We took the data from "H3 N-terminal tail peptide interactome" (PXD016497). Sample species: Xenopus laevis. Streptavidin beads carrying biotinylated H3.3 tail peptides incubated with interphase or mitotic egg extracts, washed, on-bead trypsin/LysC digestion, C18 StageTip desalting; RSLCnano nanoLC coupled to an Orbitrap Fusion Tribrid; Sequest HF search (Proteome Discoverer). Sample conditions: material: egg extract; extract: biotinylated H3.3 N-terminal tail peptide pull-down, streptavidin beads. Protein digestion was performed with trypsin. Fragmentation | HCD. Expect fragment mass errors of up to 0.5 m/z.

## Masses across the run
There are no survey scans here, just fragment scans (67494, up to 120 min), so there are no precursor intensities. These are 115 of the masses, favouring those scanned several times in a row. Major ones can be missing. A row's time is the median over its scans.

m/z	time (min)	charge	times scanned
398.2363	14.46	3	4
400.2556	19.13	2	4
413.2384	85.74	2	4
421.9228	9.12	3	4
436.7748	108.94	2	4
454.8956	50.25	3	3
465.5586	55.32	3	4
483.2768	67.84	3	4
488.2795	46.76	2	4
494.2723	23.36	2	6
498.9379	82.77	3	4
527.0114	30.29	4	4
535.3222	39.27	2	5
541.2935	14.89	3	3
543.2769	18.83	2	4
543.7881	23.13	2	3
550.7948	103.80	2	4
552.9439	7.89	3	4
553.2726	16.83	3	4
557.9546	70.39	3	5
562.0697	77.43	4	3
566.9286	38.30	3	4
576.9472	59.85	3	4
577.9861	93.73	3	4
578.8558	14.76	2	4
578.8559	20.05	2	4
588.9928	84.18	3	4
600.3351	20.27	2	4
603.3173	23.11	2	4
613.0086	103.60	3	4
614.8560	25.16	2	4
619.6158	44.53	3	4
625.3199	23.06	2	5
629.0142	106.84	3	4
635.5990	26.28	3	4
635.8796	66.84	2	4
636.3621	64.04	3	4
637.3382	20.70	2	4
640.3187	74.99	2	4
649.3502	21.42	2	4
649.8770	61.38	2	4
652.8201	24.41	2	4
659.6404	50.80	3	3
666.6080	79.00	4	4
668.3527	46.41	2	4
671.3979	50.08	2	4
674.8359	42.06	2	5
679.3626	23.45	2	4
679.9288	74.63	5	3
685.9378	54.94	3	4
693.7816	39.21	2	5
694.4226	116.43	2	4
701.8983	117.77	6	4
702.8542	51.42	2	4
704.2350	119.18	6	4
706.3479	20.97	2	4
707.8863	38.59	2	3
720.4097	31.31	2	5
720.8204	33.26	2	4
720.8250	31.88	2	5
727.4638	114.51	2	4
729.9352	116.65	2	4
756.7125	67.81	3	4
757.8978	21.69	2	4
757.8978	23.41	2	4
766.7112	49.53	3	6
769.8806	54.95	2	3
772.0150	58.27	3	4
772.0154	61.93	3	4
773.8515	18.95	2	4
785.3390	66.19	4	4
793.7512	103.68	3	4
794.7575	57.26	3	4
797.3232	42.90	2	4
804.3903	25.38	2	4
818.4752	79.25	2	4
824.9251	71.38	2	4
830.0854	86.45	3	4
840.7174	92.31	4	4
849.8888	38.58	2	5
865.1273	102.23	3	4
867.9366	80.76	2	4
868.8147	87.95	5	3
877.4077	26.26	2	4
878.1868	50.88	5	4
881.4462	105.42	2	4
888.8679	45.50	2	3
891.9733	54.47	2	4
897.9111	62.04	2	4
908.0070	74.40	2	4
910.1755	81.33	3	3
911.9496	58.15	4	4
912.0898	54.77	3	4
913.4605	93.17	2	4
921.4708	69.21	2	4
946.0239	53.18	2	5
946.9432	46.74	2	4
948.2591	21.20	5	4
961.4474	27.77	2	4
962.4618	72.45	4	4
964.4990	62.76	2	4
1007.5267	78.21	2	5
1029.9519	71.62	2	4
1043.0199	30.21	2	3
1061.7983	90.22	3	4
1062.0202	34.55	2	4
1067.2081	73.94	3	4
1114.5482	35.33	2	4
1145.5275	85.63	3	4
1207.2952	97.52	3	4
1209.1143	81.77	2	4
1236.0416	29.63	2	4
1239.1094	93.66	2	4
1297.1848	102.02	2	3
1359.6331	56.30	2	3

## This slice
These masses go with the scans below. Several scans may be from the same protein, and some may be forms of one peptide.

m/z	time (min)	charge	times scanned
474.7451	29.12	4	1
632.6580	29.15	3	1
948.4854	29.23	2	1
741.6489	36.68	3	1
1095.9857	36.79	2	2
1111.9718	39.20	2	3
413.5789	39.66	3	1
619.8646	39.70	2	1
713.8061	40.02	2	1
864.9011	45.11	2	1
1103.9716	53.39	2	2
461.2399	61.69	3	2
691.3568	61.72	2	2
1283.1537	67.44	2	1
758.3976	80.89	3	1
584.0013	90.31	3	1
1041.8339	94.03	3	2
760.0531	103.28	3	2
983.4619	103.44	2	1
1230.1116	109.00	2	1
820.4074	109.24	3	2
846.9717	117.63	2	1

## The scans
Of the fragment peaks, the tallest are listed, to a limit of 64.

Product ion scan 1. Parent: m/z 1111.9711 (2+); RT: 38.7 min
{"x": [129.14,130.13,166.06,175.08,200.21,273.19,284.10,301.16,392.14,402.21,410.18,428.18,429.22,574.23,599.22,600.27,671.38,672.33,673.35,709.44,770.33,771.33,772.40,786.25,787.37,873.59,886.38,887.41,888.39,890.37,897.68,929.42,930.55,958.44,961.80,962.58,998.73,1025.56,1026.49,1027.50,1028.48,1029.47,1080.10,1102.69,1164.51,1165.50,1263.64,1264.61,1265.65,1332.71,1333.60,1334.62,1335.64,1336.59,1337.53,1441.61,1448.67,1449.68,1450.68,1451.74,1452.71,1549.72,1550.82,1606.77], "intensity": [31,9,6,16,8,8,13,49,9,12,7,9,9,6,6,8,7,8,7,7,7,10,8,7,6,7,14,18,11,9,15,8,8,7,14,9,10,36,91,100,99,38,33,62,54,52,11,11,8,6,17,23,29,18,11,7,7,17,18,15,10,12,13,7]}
Interpreted peaks: parent-H2O++ (1102.69), b_2+ (301.16), y_11+ (1333.60), y_1+ (175.08), y_17++ (961.80), b_3+ (402.21), b_8+ (890.37), a_2+ (273.19), b_5-NH3+ (600.27), b_8-NH3+ (873.59), y_12+ (1448.67), y_6+ (786.25), y_14+ (1606.77), b_5-H2O+ (599.22)
Candidate: YHTSQTGDEM[Oxidation]ASLTEYMSR, leaning; alternatively YHTSQTGDEMASLTEYM[Oxidation]SR, doubtful
From: a variant or close relative of Heat shock cognate protein HSP 90-beta (hsp90ab1, Q6AZV1)

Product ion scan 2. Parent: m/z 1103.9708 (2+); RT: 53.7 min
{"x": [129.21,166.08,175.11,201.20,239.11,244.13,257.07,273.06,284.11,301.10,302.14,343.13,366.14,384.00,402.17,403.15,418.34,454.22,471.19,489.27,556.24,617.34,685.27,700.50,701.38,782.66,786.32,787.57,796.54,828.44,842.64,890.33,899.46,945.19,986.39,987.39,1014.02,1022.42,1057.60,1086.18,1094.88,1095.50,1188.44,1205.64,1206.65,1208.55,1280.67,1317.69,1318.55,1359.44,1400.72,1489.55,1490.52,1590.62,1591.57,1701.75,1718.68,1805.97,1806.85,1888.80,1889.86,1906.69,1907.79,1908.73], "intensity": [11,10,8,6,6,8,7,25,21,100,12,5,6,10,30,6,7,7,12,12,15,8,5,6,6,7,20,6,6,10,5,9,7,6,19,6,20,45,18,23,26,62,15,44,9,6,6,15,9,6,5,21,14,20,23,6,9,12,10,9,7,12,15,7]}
Interpreted peaks: b_2+ (301.10), y_18++ (1022.42), b_3+ (402.17), parent-H2O++ (1094.88), a_2+ (273.06), y_14+ M+1 (1591.57), y_13+ (1489.55), b_2-NH3+ (284.11), y_14+ (1590.62), y_6+ (786.32), y_8+ (986.39), y_9+ (1057.60), y_11+ (1317.69), y_4+ (556.24), y_17+ M+1 (1907.79), y_10+ (1188.44), y_13+ M+1 (1490.52), y_17+ (1906.69), b_4+ (489.27), y_16+ (1805.97), b_4-H2O+ (471.19), b_3-H2O+ (384.00), y_16+ M+1 (1806.85), b_8+ (890.33), y_11+ M+1 (1318.55), y_15+ (1718.68), y_17-H2O+ (1888.80), y_1+ (175.11), y_2-H2O+ (244.13), b_5+ (617.34), y_7+ (899.46), b_3+ M+1 (403.15), b_6-H2O+ (700.50), y_15-NH3+ (1701.75), y_8+ M+1 (987.39), y_5+ (685.27)
Candidate: YHTSQTGDEMASLTEYMSR, confident
From: a variant or close relative of Heat shock cognate protein HSP 90-beta (hsp90ab1, Q6AZV1)

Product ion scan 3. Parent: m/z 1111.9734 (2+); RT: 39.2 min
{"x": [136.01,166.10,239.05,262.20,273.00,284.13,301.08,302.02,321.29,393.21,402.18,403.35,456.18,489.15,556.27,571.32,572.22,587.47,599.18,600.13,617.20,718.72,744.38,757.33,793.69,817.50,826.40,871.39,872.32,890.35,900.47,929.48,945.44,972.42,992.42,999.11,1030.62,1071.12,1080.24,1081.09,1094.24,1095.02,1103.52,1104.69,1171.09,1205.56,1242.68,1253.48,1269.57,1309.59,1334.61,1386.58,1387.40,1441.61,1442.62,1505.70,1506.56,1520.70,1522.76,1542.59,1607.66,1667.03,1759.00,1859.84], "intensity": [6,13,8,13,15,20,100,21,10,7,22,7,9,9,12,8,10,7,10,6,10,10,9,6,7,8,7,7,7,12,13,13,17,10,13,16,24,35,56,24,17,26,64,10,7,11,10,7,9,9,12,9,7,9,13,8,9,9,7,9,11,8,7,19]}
Against scan 2, the neutral mass is about 16.01 Da heavier. Recurring here: that scan's b_2+, b_3+, b_4+, b_5+, b_8+ and y_4+. Shifted by that mass, divided by the ion's charge: that scan's y_13+ to 1505.70, y_18++ to 1030.62.
Interpreted peaks: b_2+ (301.08), y_18++ (1030.62), b_3+ (402.18), b_2-NH3+ (284.13), a_2+ (273.00), y_2+ (262.20), b_8+ (890.35), y_4+ (556.27), b_5-H2O+ (599.18), b_5+ (617.20), y_13-H2O++ (744.38), b_4+ (489.15), b_14-H2O+ (1520.70), y_13+ M+1 (1506.56), y_13+ (1505.70), b_8-H2O+ (872.32), y_3+ (393.21), b_3+ M+1 (403.35), b_7-H2O+ (757.33)
Candidate: YHTSQTGDEM[Oxidation]ASLTEYMSR, fairly confident; alternatively YHTSQTGDEMASLTEYM[Oxidation]SR, doubtful
From: a variant or close relative of Heat shock cognate protein HSP 90-beta (hsp90ab1, Q6AZV1)

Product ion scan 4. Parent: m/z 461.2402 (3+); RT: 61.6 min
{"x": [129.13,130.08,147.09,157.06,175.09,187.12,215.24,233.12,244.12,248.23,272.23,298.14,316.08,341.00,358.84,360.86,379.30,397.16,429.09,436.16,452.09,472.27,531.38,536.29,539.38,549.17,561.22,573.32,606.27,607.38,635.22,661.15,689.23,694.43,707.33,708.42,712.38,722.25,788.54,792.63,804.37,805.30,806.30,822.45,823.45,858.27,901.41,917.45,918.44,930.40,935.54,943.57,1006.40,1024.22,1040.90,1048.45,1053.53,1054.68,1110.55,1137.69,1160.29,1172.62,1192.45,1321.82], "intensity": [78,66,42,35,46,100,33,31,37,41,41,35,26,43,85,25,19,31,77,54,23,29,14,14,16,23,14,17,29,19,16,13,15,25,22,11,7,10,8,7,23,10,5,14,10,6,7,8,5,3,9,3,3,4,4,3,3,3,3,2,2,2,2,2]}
Interpreted peaks: a_2+ (187.12), y_1-H2O+ (129.13), b_4-H2O+ (429.09), y_4+ (436.16), y_1+ (147.09), y_2+ (248.23), b_3-H2O+ (298.14), b_2+ (215.24), y_6+ (606.27), b_3+ (316.08), y_5+ (549.17), y_8-H2O+ (804.37), y_7+ (707.33), y_3+ (379.30), y_7-H2O+ (689.23), y_5-H2O+ (531.38), y_8+ (822.45), y_7+ M+1 (708.42), y_8-H2O+ M+1 (805.30), y_9+ (935.54), y_9-H2O+ (917.45), y_9-H2O+ M+1 (918.44), y_10-H2O+ (1048.45)
Candidate: TLTMIDTGIGMTK, confident
From: Heat shock cognate protein HSP 90-beta (hsp90ab1, Q6AZV1)

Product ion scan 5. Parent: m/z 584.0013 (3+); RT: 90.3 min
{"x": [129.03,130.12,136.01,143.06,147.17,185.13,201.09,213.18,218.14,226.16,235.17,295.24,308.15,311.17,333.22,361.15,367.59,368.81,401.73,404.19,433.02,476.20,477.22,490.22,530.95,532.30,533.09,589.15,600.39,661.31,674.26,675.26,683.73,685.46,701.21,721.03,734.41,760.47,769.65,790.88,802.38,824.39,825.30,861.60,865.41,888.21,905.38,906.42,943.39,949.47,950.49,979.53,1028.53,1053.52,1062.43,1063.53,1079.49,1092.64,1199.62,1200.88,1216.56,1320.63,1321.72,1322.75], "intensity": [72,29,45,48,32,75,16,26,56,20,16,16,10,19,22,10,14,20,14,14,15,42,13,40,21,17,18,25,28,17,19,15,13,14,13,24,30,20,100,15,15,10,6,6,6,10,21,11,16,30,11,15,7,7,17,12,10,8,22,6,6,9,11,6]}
Interpreted peaks: y_14++ (769.65), a_2+ (185.13), y_1-H2O+ (129.03), y_2+ (218.14), y_1+ (147.17), y_8+ (949.47), y_10++ (600.39), b_2+ (213.18), y_13++ (721.03), y_3+ (333.22), y_10+ (1199.62), y_14-H2O++ (760.47), y_6+ (674.26), y_9+ (1062.43), y_2-NH3+ (201.09), y_7+ (802.38), b_8++ or y_7++ (401.73), y_12++ (685.46), y_9+ M+1 (1063.53), y_8+ M+1 (950.49)
Candidate: VLPAGLHIFQDLIDAK, confident
From: ubiquitin carboxyl-terminal hydrolase 40 isoform X1 (usp40.L, A0A1L8EWK0)

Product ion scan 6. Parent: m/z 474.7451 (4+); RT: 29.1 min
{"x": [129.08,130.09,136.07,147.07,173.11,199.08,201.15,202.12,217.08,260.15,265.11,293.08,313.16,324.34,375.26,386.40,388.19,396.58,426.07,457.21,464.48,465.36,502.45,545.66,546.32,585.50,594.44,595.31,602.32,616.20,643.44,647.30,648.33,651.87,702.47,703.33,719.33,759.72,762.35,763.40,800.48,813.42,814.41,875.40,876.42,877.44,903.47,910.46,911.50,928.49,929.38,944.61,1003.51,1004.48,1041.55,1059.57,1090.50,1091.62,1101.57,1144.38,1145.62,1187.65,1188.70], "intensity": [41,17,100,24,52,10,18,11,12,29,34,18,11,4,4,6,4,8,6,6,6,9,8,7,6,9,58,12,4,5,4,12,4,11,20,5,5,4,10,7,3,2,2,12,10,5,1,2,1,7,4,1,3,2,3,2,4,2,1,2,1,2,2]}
Interpreted peaks: imm(Y) (136.07), y_11++ (594.44), y_1-H2O+ (129.08), a_2+ (265.11), y_2+ (260.15), y_1+ (147.07), y_13++ (702.47), b_2+ (293.08), y_8+ or b_16++ (875.40), y_6+ (647.30), y_12++ (651.87), y_7+ (762.35), y_11-H2O++ (585.50), y_11+++ (396.58), y_10++ (545.66), y_10+ (1090.50), y_6++ (324.34), y_3+ (375.26), y_6+ M+1 (648.33), y_9+ (1003.51), y_11+ (1187.65), y_11+ M+1 (1188.70), y_10+ M+1 (1091.62)
Candidate: YESLTDPSKLDSGKDLK, confident
From: Heat shock cognate protein HSP 90-beta (hsp90ab1, Q6AZV1)

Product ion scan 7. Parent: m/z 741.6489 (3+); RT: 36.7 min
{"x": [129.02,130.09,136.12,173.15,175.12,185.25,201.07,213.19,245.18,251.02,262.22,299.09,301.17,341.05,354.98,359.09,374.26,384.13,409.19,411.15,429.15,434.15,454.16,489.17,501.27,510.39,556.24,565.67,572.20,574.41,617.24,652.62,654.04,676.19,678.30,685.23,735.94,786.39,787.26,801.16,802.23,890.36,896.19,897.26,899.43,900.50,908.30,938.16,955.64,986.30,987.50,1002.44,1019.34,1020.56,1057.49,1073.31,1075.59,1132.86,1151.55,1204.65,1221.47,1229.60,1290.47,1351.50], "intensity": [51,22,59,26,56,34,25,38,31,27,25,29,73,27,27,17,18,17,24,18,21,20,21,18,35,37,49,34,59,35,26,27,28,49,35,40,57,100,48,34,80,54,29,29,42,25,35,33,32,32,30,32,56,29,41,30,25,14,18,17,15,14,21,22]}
Same neutral mass as scan 3, at another charge, but 3 min earlier. Recurring here: that scan's b_2+, b_4+, b_5+, b_8+, y_2+ and y_4+.
Interpreted peaks: y_6+ (786.39), b_2+ (301.17), imm(Y) (136.12), parent-H2O+++ (735.94), b_9+ (1019.34), y_1+ (175.12), b_8+ (890.36), y_4+ (556.24), y_6+ M+1 (787.26), y_7+ (899.43), y_9+ (1057.49), y_5+ (685.23), b_9++ (510.39), b_9-H2O++ (501.27), y_8+ (986.30), b_4++ (245.18), b_5+ (617.24), y_2+ (262.22), y_7+ M+1 (900.50), a_3+ (374.26), b_4+ (489.17), b_3-H2O+ (384.13), y_10+ (1204.65)
Candidate: YHTSQTGDEM[Oxidation]ASLTEYMSR, fairly confident
From: a variant or close relative of Heat shock cognate protein HSP 90-beta (hsp90ab1, Q6AZV1)

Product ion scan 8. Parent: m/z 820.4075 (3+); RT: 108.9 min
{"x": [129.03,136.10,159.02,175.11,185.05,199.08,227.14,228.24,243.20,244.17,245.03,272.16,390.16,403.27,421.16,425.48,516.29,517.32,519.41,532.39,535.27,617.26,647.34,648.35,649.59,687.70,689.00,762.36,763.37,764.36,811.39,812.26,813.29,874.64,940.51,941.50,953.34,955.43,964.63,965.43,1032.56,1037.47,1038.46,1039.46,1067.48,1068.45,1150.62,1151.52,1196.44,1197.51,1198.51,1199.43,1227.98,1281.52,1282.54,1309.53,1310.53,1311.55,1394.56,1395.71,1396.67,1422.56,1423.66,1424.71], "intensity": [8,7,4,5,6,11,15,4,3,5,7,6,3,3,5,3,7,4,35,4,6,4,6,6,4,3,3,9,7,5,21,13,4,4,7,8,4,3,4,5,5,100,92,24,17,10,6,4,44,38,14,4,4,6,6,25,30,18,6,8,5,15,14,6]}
Interpreted peaks: y_8+ (1037.47), b_10+ (1196.44), b_10+ M+1 (1197.51), y_8++ (519.41), b_11+ (1309.53), y_6+ (811.39), b_9+ (1067.48), b_12+ (1422.56), b_12+ M+1 (1423.66), y_6+ M+1 (812.26), b_9+ M+1 (1068.45), b_6+ (762.36), b_4+ (516.29), y_7+ (940.51), imm(Y) (136.10), y_5+ (648.35), b_5+ (647.34), y_4+ (535.27), y_9+ (1150.62), y_3+ (421.16), y_1+ (175.11), y_9+ M+1 (1151.52)
Candidate: RVFIMDSCDELIPEYLNFVR, confident
From: Heat shock cognate protein HSP 90-beta (hsp90ab1, Q6AZV1)

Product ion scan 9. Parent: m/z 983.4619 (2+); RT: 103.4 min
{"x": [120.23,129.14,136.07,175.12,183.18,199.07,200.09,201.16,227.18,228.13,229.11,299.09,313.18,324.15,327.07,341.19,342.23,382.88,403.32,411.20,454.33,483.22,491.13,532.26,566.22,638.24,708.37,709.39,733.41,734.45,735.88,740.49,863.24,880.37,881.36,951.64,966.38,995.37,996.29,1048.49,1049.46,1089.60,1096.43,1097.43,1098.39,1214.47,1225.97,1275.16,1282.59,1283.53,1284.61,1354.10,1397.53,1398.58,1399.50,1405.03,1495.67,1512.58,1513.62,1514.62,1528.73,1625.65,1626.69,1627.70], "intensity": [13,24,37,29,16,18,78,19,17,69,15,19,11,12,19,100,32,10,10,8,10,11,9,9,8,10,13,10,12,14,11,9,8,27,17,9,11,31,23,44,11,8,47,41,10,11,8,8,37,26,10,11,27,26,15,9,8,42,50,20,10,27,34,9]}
Interpreted peaks: b_3+ (341.19), a_2+ (200.09), b_2+ (228.13), y_9+ (1096.43), y_12+ (1512.58), y_9+ M+1 (1097.43), y_10+ (1282.59), y_13+ M+1 (1626.69), y_8+ (995.37), y_1+ (175.12), y_11+ (1397.53), y_13+ (1625.65), y_7+ (880.37), y_10+ M+1 (1283.53), y_11+ M+1 (1398.58), y_8+ M+1 (996.29), y_7+ M+1 (881.36), y_6+ (733.41), b_3-NH3+ (324.15), a_3+ (313.18), b_4+ (454.33), y_3+ (403.32), y_4+ (532.26), y_12-NH3+ (1495.67)
Candidate: NLLLDDWTDFNSEIDR, confident
From: ubiquitin carboxyl-terminal hydrolase 40 isoform X1 (usp40.L, A0A1L8EWK0)

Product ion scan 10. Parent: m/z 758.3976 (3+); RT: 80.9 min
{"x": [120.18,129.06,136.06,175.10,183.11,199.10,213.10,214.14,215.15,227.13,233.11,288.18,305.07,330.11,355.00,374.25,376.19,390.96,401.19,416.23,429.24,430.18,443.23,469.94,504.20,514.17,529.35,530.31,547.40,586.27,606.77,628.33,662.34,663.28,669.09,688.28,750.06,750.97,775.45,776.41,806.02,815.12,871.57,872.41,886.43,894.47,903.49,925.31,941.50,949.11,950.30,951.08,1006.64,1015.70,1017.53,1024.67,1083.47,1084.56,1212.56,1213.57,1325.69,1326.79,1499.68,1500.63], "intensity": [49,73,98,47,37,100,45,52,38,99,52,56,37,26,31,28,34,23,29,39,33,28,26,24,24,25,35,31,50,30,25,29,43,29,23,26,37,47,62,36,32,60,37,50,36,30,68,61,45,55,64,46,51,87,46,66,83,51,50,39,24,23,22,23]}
Interpreted peaks: a_2+ (199.10), b_2+ (227.13), y_10+ (1083.47), y_18++ (950.30), y_8+ (925.31), y_15++ (815.12), y_10+ M+1 (1084.56), y_11+ (1212.56), imm(F) (120.18), y_1+ (175.10), y_3+ (416.23), y_11+ M+1 (1213.57), y_16++ (871.57), y_4+ (529.35), b_3+ (374.25), b_4-H2O+ (443.23), b_5-H2O+ or y_9++ (514.17), y_11++ (606.77), a_5+ (504.20), y_12+ (1325.69), y_12+ M+1 (1326.79), y_14+ M+1 (1500.63), y_14+ (1499.68)
Candidate: ILFSALESSLEGTSGHDLIQR, confident
From: ubiquitin carboxyl-terminal hydrolase 40 isoform X1 (usp40.L, A0A1L8EWK0)

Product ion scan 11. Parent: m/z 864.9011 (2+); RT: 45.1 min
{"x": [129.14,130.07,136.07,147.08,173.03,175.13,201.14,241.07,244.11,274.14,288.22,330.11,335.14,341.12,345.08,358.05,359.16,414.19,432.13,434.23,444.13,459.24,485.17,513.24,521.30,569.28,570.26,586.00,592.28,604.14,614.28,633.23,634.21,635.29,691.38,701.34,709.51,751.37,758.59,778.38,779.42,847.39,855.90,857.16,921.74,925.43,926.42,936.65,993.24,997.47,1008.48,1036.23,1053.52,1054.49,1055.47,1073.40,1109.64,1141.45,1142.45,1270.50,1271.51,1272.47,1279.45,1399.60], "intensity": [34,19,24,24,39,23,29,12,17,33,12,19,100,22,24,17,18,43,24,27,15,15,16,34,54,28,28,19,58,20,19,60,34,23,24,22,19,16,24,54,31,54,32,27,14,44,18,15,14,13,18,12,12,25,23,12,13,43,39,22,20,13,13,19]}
Interpreted peaks: y_8+ (778.38), y_9+ (925.43), y_11+ (1141.45), a_2+ (173.03), y_11+ M+1 (1142.45), parent-H2O++ (855.90), y_8+ M+1 (779.42), b_2+ (201.14), y_10+ (1054.49), y_7+ (691.38), y_1+ (175.13), y_12+ (1270.50), y_3-H2O+ (341.12), y_12+ M+1 (1271.51), y_13+ (1399.60), b_3+ (330.11), y_3+ (359.16), y_9+ M+1 (926.42), b_4+ (459.24), y_2+ (288.22)
Candidate: SLEEESEFSSGTSALR, confident
From: Protein phosphatase 1 regulatory subunit 21 (ppp1r21, Q6IR70)

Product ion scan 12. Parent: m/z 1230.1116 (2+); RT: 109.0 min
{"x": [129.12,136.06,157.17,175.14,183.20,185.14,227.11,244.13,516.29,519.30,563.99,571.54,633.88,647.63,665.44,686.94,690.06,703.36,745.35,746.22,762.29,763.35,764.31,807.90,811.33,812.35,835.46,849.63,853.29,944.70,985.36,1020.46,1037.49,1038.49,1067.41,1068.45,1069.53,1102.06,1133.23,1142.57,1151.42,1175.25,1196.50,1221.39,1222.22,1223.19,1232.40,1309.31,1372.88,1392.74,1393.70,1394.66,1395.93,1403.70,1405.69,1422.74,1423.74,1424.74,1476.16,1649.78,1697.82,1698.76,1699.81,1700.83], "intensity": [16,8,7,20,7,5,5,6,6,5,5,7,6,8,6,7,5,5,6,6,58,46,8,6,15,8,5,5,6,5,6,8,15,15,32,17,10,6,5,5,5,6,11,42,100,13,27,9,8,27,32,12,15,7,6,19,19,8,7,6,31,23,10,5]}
The same neutral mass as scan 8, in a different charge state and at about the same time. Shared peaks include that scan's b_4+, b_6+, b_9+, b_10+, b_12+, y_1+, y_6+ and y_8+.
Interpreted peaks: b_6+ (762.29), parent-H2O++ (1221.39), b_9+ (1067.41), y_14+ (1697.82), y_11+ (1392.74), y_14+ M+1 (1698.76), y_1+ (175.14), b_12+ M+1 (1423.74), b_12+ (1422.74), b_9+ M+1 (1068.45), a_1+ (129.12), y_6+ (811.33), y_8+ (1037.49), b_10+ (1196.50), imm(Y) (136.06), y_6+ M+1 (812.35), y_1-H2O+ (157.17), b_4+ (516.29), b_12-NH3+ (1405.69), b_6-NH3+ (745.35)
Candidate: RVFIMDSCDELIPEYLNFVR, confident
From: Heat shock cognate protein HSP 90-beta (hsp90ab1, Q6AZV1)

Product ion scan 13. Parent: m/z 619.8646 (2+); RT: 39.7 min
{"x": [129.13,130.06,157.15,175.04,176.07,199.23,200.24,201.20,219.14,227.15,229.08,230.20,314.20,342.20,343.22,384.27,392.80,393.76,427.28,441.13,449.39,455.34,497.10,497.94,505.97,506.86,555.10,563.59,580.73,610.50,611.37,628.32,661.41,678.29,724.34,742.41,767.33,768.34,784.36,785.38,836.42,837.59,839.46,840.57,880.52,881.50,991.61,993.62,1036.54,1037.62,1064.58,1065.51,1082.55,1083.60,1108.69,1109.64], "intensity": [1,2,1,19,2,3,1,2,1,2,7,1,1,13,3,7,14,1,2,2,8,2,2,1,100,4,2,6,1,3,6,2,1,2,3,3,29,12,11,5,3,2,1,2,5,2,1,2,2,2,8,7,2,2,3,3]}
Interpreted peaks: y_8++ (505.97), y_6-NH3+ (767.33), y_1+ (175.04), y_6++ (392.80), b_3+ (342.20), y_6-NH3+ M+1 (768.34), y_6+ (784.36), b_9+ (1064.58), y_7++ (449.39), b_2+ (229.08), y_6+ M+1 (785.38), y_7-NH3+ (880.52), y_9-NH3+ (1108.69), y_9-NH3+ M+1 (1109.64), y_7-NH3+ M+1 (881.50), a_9+ (1036.54), a_2+ (201.20), b_4+ (455.34)
Candidate: IDIIPNRLER, confident
From: Heat shock cognate protein HSP 90-beta (hsp90ab1, Q6AZV1)

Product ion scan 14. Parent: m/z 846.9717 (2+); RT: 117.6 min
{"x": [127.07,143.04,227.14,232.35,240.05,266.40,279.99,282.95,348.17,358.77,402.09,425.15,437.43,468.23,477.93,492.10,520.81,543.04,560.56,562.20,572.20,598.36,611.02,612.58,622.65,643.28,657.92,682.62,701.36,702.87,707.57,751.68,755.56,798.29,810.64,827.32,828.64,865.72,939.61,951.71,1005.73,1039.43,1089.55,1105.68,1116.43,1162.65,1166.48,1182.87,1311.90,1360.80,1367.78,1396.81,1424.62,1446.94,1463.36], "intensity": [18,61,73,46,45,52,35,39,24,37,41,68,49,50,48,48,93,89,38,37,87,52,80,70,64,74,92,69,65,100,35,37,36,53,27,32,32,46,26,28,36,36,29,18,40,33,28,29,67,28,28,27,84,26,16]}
Interpreted peaks: no assignments
Candidate: unknown

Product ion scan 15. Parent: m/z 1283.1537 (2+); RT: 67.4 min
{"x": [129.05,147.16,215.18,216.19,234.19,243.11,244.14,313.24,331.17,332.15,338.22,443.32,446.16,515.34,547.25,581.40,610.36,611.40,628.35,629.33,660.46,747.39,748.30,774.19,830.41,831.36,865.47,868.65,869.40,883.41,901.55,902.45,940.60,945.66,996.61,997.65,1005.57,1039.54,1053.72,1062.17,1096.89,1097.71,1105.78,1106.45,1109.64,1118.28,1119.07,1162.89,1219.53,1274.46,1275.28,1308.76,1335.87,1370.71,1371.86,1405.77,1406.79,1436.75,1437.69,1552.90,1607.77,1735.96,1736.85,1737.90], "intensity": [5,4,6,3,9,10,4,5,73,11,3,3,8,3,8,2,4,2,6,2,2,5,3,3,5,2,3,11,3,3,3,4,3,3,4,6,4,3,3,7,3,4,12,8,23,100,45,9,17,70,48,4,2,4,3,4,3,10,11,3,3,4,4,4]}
Interpreted peaks: b_20++ (1118.28), y_3+ (331.17), parent-H2O++ (1274.46), y_20++ (1105.78), y_12+ M+1 (1437.69), y_15++ (868.65), b_2+ (243.11), y_12+ (1436.75), y_2+ (234.19), y_4+ (446.16), y_5+ (547.25), y_19++ (1062.17), a_2+ (215.18), b_6+ (628.35), b_8+ (830.41), y_1-H2O+ (129.05), y_7+ (747.39), y_3-H2O+ (313.24), b_6-H2O+ (610.36), y_15+ (1735.96), b_13+ (1370.71), y_1+ (147.16), y_15+ M+1 (1736.85), y_11+ (1308.76), b_9+ (901.55), b_3-H2O+ (338.22), b_13+ M+1 (1371.86), y_9+ (1039.54), b_4+ (443.32), b_9-H2O+ (883.41), y_7+ M+1 (748.30), b_8+ M+1 (831.36), b_6+ M+1 (629.33), y_6+ (660.46)
Candidate: ELISNASDALDKIRYESLTDPSK, confident
From: Heat shock cognate protein HSP 90-beta (hsp90ab1, Q6AZV1)

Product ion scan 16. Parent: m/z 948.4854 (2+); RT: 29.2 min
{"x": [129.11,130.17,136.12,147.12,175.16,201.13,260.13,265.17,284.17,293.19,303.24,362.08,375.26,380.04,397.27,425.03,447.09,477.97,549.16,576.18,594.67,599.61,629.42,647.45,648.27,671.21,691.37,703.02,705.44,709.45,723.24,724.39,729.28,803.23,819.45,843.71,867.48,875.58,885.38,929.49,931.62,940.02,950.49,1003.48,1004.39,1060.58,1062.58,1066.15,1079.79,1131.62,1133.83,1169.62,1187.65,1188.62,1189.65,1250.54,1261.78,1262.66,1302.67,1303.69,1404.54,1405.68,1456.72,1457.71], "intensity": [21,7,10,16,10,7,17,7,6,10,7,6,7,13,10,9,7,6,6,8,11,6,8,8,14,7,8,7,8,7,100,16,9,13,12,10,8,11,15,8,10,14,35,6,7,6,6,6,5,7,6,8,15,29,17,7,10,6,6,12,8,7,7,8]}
The same neutral mass as scan 6, at another charge and at about the same time. The peaks in common include that scan's b_2+, y_1+, y_2+, y_3+, y_6+, y_11+ and y_11++.
Interpreted peaks: y_1-H2O+ (129.11), y_2+ (260.13), y_1+ (147.12), y_11+ (1187.65), b_3+ (380.04), y_8+ (875.58), y_11++ (594.67), b_2+ (293.19), b_5-H2O+ (576.18), y_6+ (647.45), b_6-H2O+ (691.37), y_6-H2O+ (629.42), y_11-H2O+ (1169.62), a_2+ (265.17), b_9-NH3+ (1004.39), y_3+ (375.26), b_6+ (709.45), b_3-H2O+ (362.08), y_12+ (1302.67)
Candidate: YESLTDPSKLDSGKDLK, confident
From: Heat shock cognate protein HSP 90-beta (hsp90ab1, Q6AZV1)

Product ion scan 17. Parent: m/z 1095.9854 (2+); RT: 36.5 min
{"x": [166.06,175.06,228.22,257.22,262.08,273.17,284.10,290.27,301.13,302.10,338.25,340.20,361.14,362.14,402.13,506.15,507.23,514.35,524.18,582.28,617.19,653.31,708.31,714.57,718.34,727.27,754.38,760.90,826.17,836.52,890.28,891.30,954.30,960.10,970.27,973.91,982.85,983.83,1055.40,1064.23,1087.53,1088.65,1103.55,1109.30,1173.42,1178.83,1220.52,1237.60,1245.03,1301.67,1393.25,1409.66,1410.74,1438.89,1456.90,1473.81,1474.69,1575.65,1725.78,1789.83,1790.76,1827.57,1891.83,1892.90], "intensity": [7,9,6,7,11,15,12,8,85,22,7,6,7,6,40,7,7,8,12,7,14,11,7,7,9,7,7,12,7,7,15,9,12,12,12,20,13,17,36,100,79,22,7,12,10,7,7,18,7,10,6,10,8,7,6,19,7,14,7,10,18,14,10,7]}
Interpreted peaks: b_2+ (301.13), b_3+ (402.13), y_13+ (1473.81), b_11+ (1237.60), b_8+ (890.28), a_2+ (273.17), b_5+ (617.19), y_8+ (954.30), y_4+ (524.18), y_5+ (653.31), y_2+ (262.08), y_11+ (1301.67), y_16+ (1789.83), y_1+ (175.06), b_6+ (718.34), b_8+ M+1 (891.30), y_4-NH3+ (507.23), y_4-H2O+ (506.15), y_6+ (754.38), b_11-NH3+ (1220.52), y_3+ (361.14), y_13+ M+1 (1474.69)
Candidate: YHTSQTGDEM[Oxidation]ASLTEYVSR, confident
From: Heat shock cognate protein HSP 90-beta (hsp90ab1, Q6AZV1)

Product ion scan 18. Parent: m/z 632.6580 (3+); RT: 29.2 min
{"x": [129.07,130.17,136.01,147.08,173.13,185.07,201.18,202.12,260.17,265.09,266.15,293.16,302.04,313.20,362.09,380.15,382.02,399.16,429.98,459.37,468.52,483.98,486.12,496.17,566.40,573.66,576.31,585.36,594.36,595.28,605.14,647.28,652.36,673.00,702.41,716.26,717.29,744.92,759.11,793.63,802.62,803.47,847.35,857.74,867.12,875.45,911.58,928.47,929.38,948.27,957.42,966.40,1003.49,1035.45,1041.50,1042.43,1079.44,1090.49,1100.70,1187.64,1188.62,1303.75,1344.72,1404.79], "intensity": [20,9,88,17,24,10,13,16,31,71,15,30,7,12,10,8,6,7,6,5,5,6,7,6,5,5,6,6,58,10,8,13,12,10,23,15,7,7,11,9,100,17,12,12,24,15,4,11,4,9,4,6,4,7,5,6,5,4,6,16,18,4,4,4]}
The same neutral mass as scan 6, at another charge and at about the same time. The peaks in common include scan 6's b_2+, y_1+, y_2+, y_6+, y_10+, y_11+, y_11++ and y_13++.
Interpreted peaks: y_15++ (802.62), imm(Y) (136.01), a_2+ (265.09), y_11++ (594.36), y_2+ (260.17), b_2+ (293.16), y_16++ (867.12), y_13++ (702.41), y_1-H2O+ (129.07), y_1+ (147.08), y_11+ (1187.64), y_8+ or b_16++ (875.45), y_6+ (647.28), y_14++ (759.11), b_3-H2O+ (362.09), y_15-H2O++ (793.63), b_3+ (380.15), b_5-H2O+ (576.31), y_11-H2O++ (585.36), y_13+++ (468.52), y_10+ (1090.49)
Candidate: YESLTDPSKLDSGKDLK, confident
From: Heat shock cognate protein HSP 90-beta (hsp90ab1, Q6AZV1)

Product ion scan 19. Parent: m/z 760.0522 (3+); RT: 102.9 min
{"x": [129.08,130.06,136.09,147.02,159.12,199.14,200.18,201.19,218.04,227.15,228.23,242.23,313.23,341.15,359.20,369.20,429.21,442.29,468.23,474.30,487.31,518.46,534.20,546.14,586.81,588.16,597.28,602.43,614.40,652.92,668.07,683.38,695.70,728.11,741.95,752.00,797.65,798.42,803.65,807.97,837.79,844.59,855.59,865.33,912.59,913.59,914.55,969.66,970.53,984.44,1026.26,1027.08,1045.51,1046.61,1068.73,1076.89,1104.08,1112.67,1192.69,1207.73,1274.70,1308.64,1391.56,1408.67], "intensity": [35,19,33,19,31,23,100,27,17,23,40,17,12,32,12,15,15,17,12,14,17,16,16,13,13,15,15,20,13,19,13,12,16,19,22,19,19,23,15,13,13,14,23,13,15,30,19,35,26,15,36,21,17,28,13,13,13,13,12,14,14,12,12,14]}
Compared with scan 9, this peptide measures about 312.23 Da heavier. The peaks in common include that scan's b_2+ and b_3+. Moved by the same mass: scan 9's y_1+ to 487.31 (y_4+ here), y_4+ to 844.59 (y_7+ here), y_6+ to 1045.51 (y_9+ here), y_7+ to 1192.69 (y_10+ here), y_9+ to 1408.67 (y_12+ here).
Interpreted peaks: a_2+ or y_2-H2O+ (200.18), b_2+ (228.23), y_17++ (1026.26), y_16++ (969.66), y_1-H2O+ (129.08), b_3+ (341.15), imm(W) (159.12), y_14++ (855.59), y_5+ (602.43), y_1+ (147.02), y_2+ (218.04), y_4+ (487.31), y_9+ (1045.51), y_10++ (597.28), y_7+ (844.59), y_12+ (1408.67), a_3+ or y_3-H2O+ (313.23), y_10+ (1192.69)
Candidate: NLLLDDWTDFNSEIDRIAK, confident
From: ubiquitin carboxyl-terminal hydrolase 40 isoform X1 (usp40.L, A0A1L8EWK0)

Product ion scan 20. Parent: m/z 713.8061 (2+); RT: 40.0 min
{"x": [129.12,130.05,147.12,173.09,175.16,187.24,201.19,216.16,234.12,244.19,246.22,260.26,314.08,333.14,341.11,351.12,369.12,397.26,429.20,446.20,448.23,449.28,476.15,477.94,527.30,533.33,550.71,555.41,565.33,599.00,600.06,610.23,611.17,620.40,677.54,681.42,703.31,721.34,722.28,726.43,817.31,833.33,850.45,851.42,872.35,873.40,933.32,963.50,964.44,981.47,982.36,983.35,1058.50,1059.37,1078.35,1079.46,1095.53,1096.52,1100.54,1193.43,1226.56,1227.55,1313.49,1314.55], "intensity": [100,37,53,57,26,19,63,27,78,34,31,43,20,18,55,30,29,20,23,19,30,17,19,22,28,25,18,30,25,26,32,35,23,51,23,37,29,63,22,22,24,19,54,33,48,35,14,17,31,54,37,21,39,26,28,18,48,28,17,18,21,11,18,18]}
Interpreted peaks: y_1-H2O+ (129.12), y_2+ (234.12), y_1+ (147.12), y_7+ (872.35), y_8+ (1058.50), y_5+ (610.23), b_8+ (964.44), b_5+ (555.41), b_4-H2O+ (351.12), b_4+ (369.12), b_9+ (1078.35), a_5+ (527.30), y_2-H2O+ (216.16), y_8+ M+1 (1059.37), b_7+ (817.31), y_4-NH3+ (446.20), b_10+ (1193.43), b_9+ M+1 (1079.46)
Candidate: SGSHWFDFNDSK, confident
From: ubiquitin carboxyl-terminal hydrolase 40 isoform X1 (usp40.L, A0A1L8EWK0)

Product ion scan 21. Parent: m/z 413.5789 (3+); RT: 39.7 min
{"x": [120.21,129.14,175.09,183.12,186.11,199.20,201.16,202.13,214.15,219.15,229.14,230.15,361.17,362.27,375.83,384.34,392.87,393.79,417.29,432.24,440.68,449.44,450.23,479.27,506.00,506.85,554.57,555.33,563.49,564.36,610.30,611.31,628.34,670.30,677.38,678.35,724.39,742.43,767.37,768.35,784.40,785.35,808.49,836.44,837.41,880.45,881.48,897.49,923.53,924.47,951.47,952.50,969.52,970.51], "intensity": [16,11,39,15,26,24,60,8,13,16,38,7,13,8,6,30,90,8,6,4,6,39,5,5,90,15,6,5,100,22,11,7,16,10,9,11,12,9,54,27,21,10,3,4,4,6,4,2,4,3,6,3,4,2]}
The same neutral mass as scan 13, in a different charge state and at about the same time. Shared peaks include that scan's b_2+, y_1+, y_6+, y_6++, y_7++ and y_8++.
Interpreted peaks: y_9++ (563.49), y_8++ (506.00), y_6++ (392.87), a_2+ (201.16), y_1+ (175.09), y_7++ (449.44), b_2+ (229.14), y_6+ (784.40), y_5-NH3+ (670.30), y_6+ M+1 (785.35), y_3+ (417.29), y_7-NH3+ (880.45), y_7-NH3+ M+1 (881.48), y_7+ (897.49)
Candidate: IDIIPNRLER, confident
From: Heat shock cognate protein HSP 90-beta (hsp90ab1, Q6AZV1)

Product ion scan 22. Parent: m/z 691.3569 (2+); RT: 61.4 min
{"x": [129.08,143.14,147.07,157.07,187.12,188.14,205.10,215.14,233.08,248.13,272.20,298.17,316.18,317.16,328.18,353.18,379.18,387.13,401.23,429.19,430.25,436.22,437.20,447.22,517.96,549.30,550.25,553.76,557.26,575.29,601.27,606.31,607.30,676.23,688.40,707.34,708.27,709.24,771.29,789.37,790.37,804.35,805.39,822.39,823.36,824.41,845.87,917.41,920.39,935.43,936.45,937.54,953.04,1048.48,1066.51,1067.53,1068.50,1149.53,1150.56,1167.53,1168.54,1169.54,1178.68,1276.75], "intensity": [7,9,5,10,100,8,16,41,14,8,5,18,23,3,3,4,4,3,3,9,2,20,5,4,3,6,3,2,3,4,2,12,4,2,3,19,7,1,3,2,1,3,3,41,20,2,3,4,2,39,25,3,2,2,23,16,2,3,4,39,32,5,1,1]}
Same neutral mass as scan 4, in a different charge state and at about the same time. The peaks in common include that scan's y_2+, y_3+, y_4+, y_5+, y_6+, y_7+, y_8+ and y_9+.
Interpreted peaks: a_2+ (187.12), b_2+ (215.14), y_8+ (822.39), y_9+ (935.43), y_11+ (1167.53), y_11+ M+1 (1168.54), y_9+ M+1 (936.45), b_3+ (316.18), y_10+ (1066.51), y_4+ (436.22), y_8+ M+1 (823.36), y_7+ (707.34), b_3-H2O+ (298.17), y_10+ M+1 (1067.53), y_6+ (606.31), b_4-H2O+ (429.19), y_2+ (248.13), y_7+ M+1 (708.27), y_1-H2O+ (129.08), y_5+ (549.30), y_4+ M+1 (437.20), y_1+ (147.07), y_6+ M+1 (607.30), y_3+ (379.18), b_4+ (447.22), y_11-H2O++ (575.29), y_9-H2O+ (917.41), y_11-NH3+ (1150.56), y_8-H2O+ (804.35), y_11-H2O+ (1149.53), b_4-H2O+ M+1 (430.25), y_10-H2O+ (1048.48)
Candidate: TLTMIDTGIGMTK, confident
From: Heat shock cognate protein HSP 90-beta (hsp90ab1, Q6AZV1)

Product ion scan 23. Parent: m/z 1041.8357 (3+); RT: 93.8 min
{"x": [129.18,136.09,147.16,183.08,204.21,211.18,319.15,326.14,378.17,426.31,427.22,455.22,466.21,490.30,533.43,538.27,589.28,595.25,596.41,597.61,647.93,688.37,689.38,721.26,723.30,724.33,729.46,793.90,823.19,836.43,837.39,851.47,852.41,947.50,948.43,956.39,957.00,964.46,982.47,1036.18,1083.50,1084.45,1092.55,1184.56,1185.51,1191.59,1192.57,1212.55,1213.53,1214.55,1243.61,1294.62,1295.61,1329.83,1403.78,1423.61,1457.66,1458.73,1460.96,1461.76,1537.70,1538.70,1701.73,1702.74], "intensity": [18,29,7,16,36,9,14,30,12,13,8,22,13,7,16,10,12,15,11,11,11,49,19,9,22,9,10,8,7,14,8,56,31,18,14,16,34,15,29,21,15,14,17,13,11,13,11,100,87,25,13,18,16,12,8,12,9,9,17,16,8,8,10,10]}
Interpreted peaks: b_10+ (1212.55), b_10+ M+1 (1213.53), b_7+ or y_14++ (851.47), b_6+ (688.37), y_2+ (204.21), imm(Y) (136.09), b_8+ (982.47), y_6+ (723.30), parent-H2O+++ (1036.18), b_6+ M+1 (689.38), y_8-NH3+ or y_16-H2O++ (947.50), y_11+ (1294.62), a_1+ or y_1-H2O+ (129.18), y_9+ (1092.55), b_24++ (1460.96), y_16++ (956.39), y_11+ M+1 (1295.61), y_5+ (595.25), b_9+ (1083.50), y_8+ (964.46), y_3+ (319.15), y_7+ (836.43), y_4+ (466.21), b_7++ (426.31), a_10+ (1184.56), y_10+ (1191.59), b_5+ (589.28), b_22++ (1329.83), y_10+ M+1 (1192.57), y_11++ (647.93), y_14+ M+1 (1702.74), y_14+ (1701.73), y_12++ (729.46), y_12+ M+1 (1458.73), y_6+ M+1 (724.33), y_12+ (1457.66), b_13+ (1537.70), b_13+ M+1 (1538.70), y_7+ M+1 (837.39), y_13++ (793.90), y_1+ (147.16), b_4+ (490.30)
Candidate: RGFEVVYMTEPIDEYCVQQLKEFDGK, confident
From: Heat shock cognate protein HSP 90-beta (hsp90ab1, Q6AZV1)

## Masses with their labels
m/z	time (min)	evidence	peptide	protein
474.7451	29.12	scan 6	YESLTDPSKLDSGKDLK	hsp90ab1
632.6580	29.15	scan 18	YESLTDPSKLDSGKDLK	hsp90ab1
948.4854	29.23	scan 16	YESLTDPSKLDSGKDLK	hsp90ab1
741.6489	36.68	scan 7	YHTSQTGDEM[Oxidation]ASLTEYMSR	a variant or close relative of hsp90ab1
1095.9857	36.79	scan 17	YHTSQTGDEM[Oxidation]ASLTEYVSR	hsp90ab1
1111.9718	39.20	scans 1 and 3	YHTSQTGDEM[Oxidation]ASLTEYMSR (site uncertain)	a variant or close relative of hsp90ab1
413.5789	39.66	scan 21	IDIIPNRLER	hsp90ab1
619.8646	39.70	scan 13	IDIIPNRLER	hsp90ab1
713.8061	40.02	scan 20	SGSHWFDFNDSK	usp40.L
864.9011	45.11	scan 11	SLEEESEFSSGTSALR	ppp1r21
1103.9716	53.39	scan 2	YHTSQTGDEMASLTEYMSR	a variant or close relative of hsp90ab1
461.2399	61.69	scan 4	TLTMIDTGIGMTK	hsp90ab1
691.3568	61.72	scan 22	TLTMIDTGIGMTK	hsp90ab1
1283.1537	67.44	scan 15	ELISNASDALDKIRYESLTDPSK	hsp90ab1
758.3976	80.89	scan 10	ILFSALESSLEGTSGHDLIQR	usp40.L
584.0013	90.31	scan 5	VLPAGLHIFQDLIDAK	usp40.L
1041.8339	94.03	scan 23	RGFEVVYMTEPIDEYCVQQLKEFDGK	hsp90ab1
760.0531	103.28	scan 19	NLLLDDWTDFNSEIDRIAK	usp40.L
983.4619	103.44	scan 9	NLLLDDWTDFNSEIDR	usp40.L
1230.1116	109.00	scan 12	RVFIMDSCDELIPEYLNFVR	hsp90ab1
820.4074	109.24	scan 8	RVFIMDSCDELIPEYLNFVR	hsp90ab1
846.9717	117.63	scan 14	not assigned	-

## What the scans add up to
- Scans 1, 2, 3, 4, 6, 7, 8, 12, 13, 15, 16, 17, 18, 21, 22 and 23: 8 peptides of Heat shock cognate protein HSP 90-beta (hsp90ab1, Q6AZV1) or of its close relatives.
- Scans 5, 9, 10, 19 and 20: 5 peptides of ubiquitin carboxyl-terminal hydrolase 40 isoform X1 (usp40.L, A0A1L8EWK0). These scans cover residues 142-162, 439-450, 585-600 and 1157-1175 of its 1223 residues.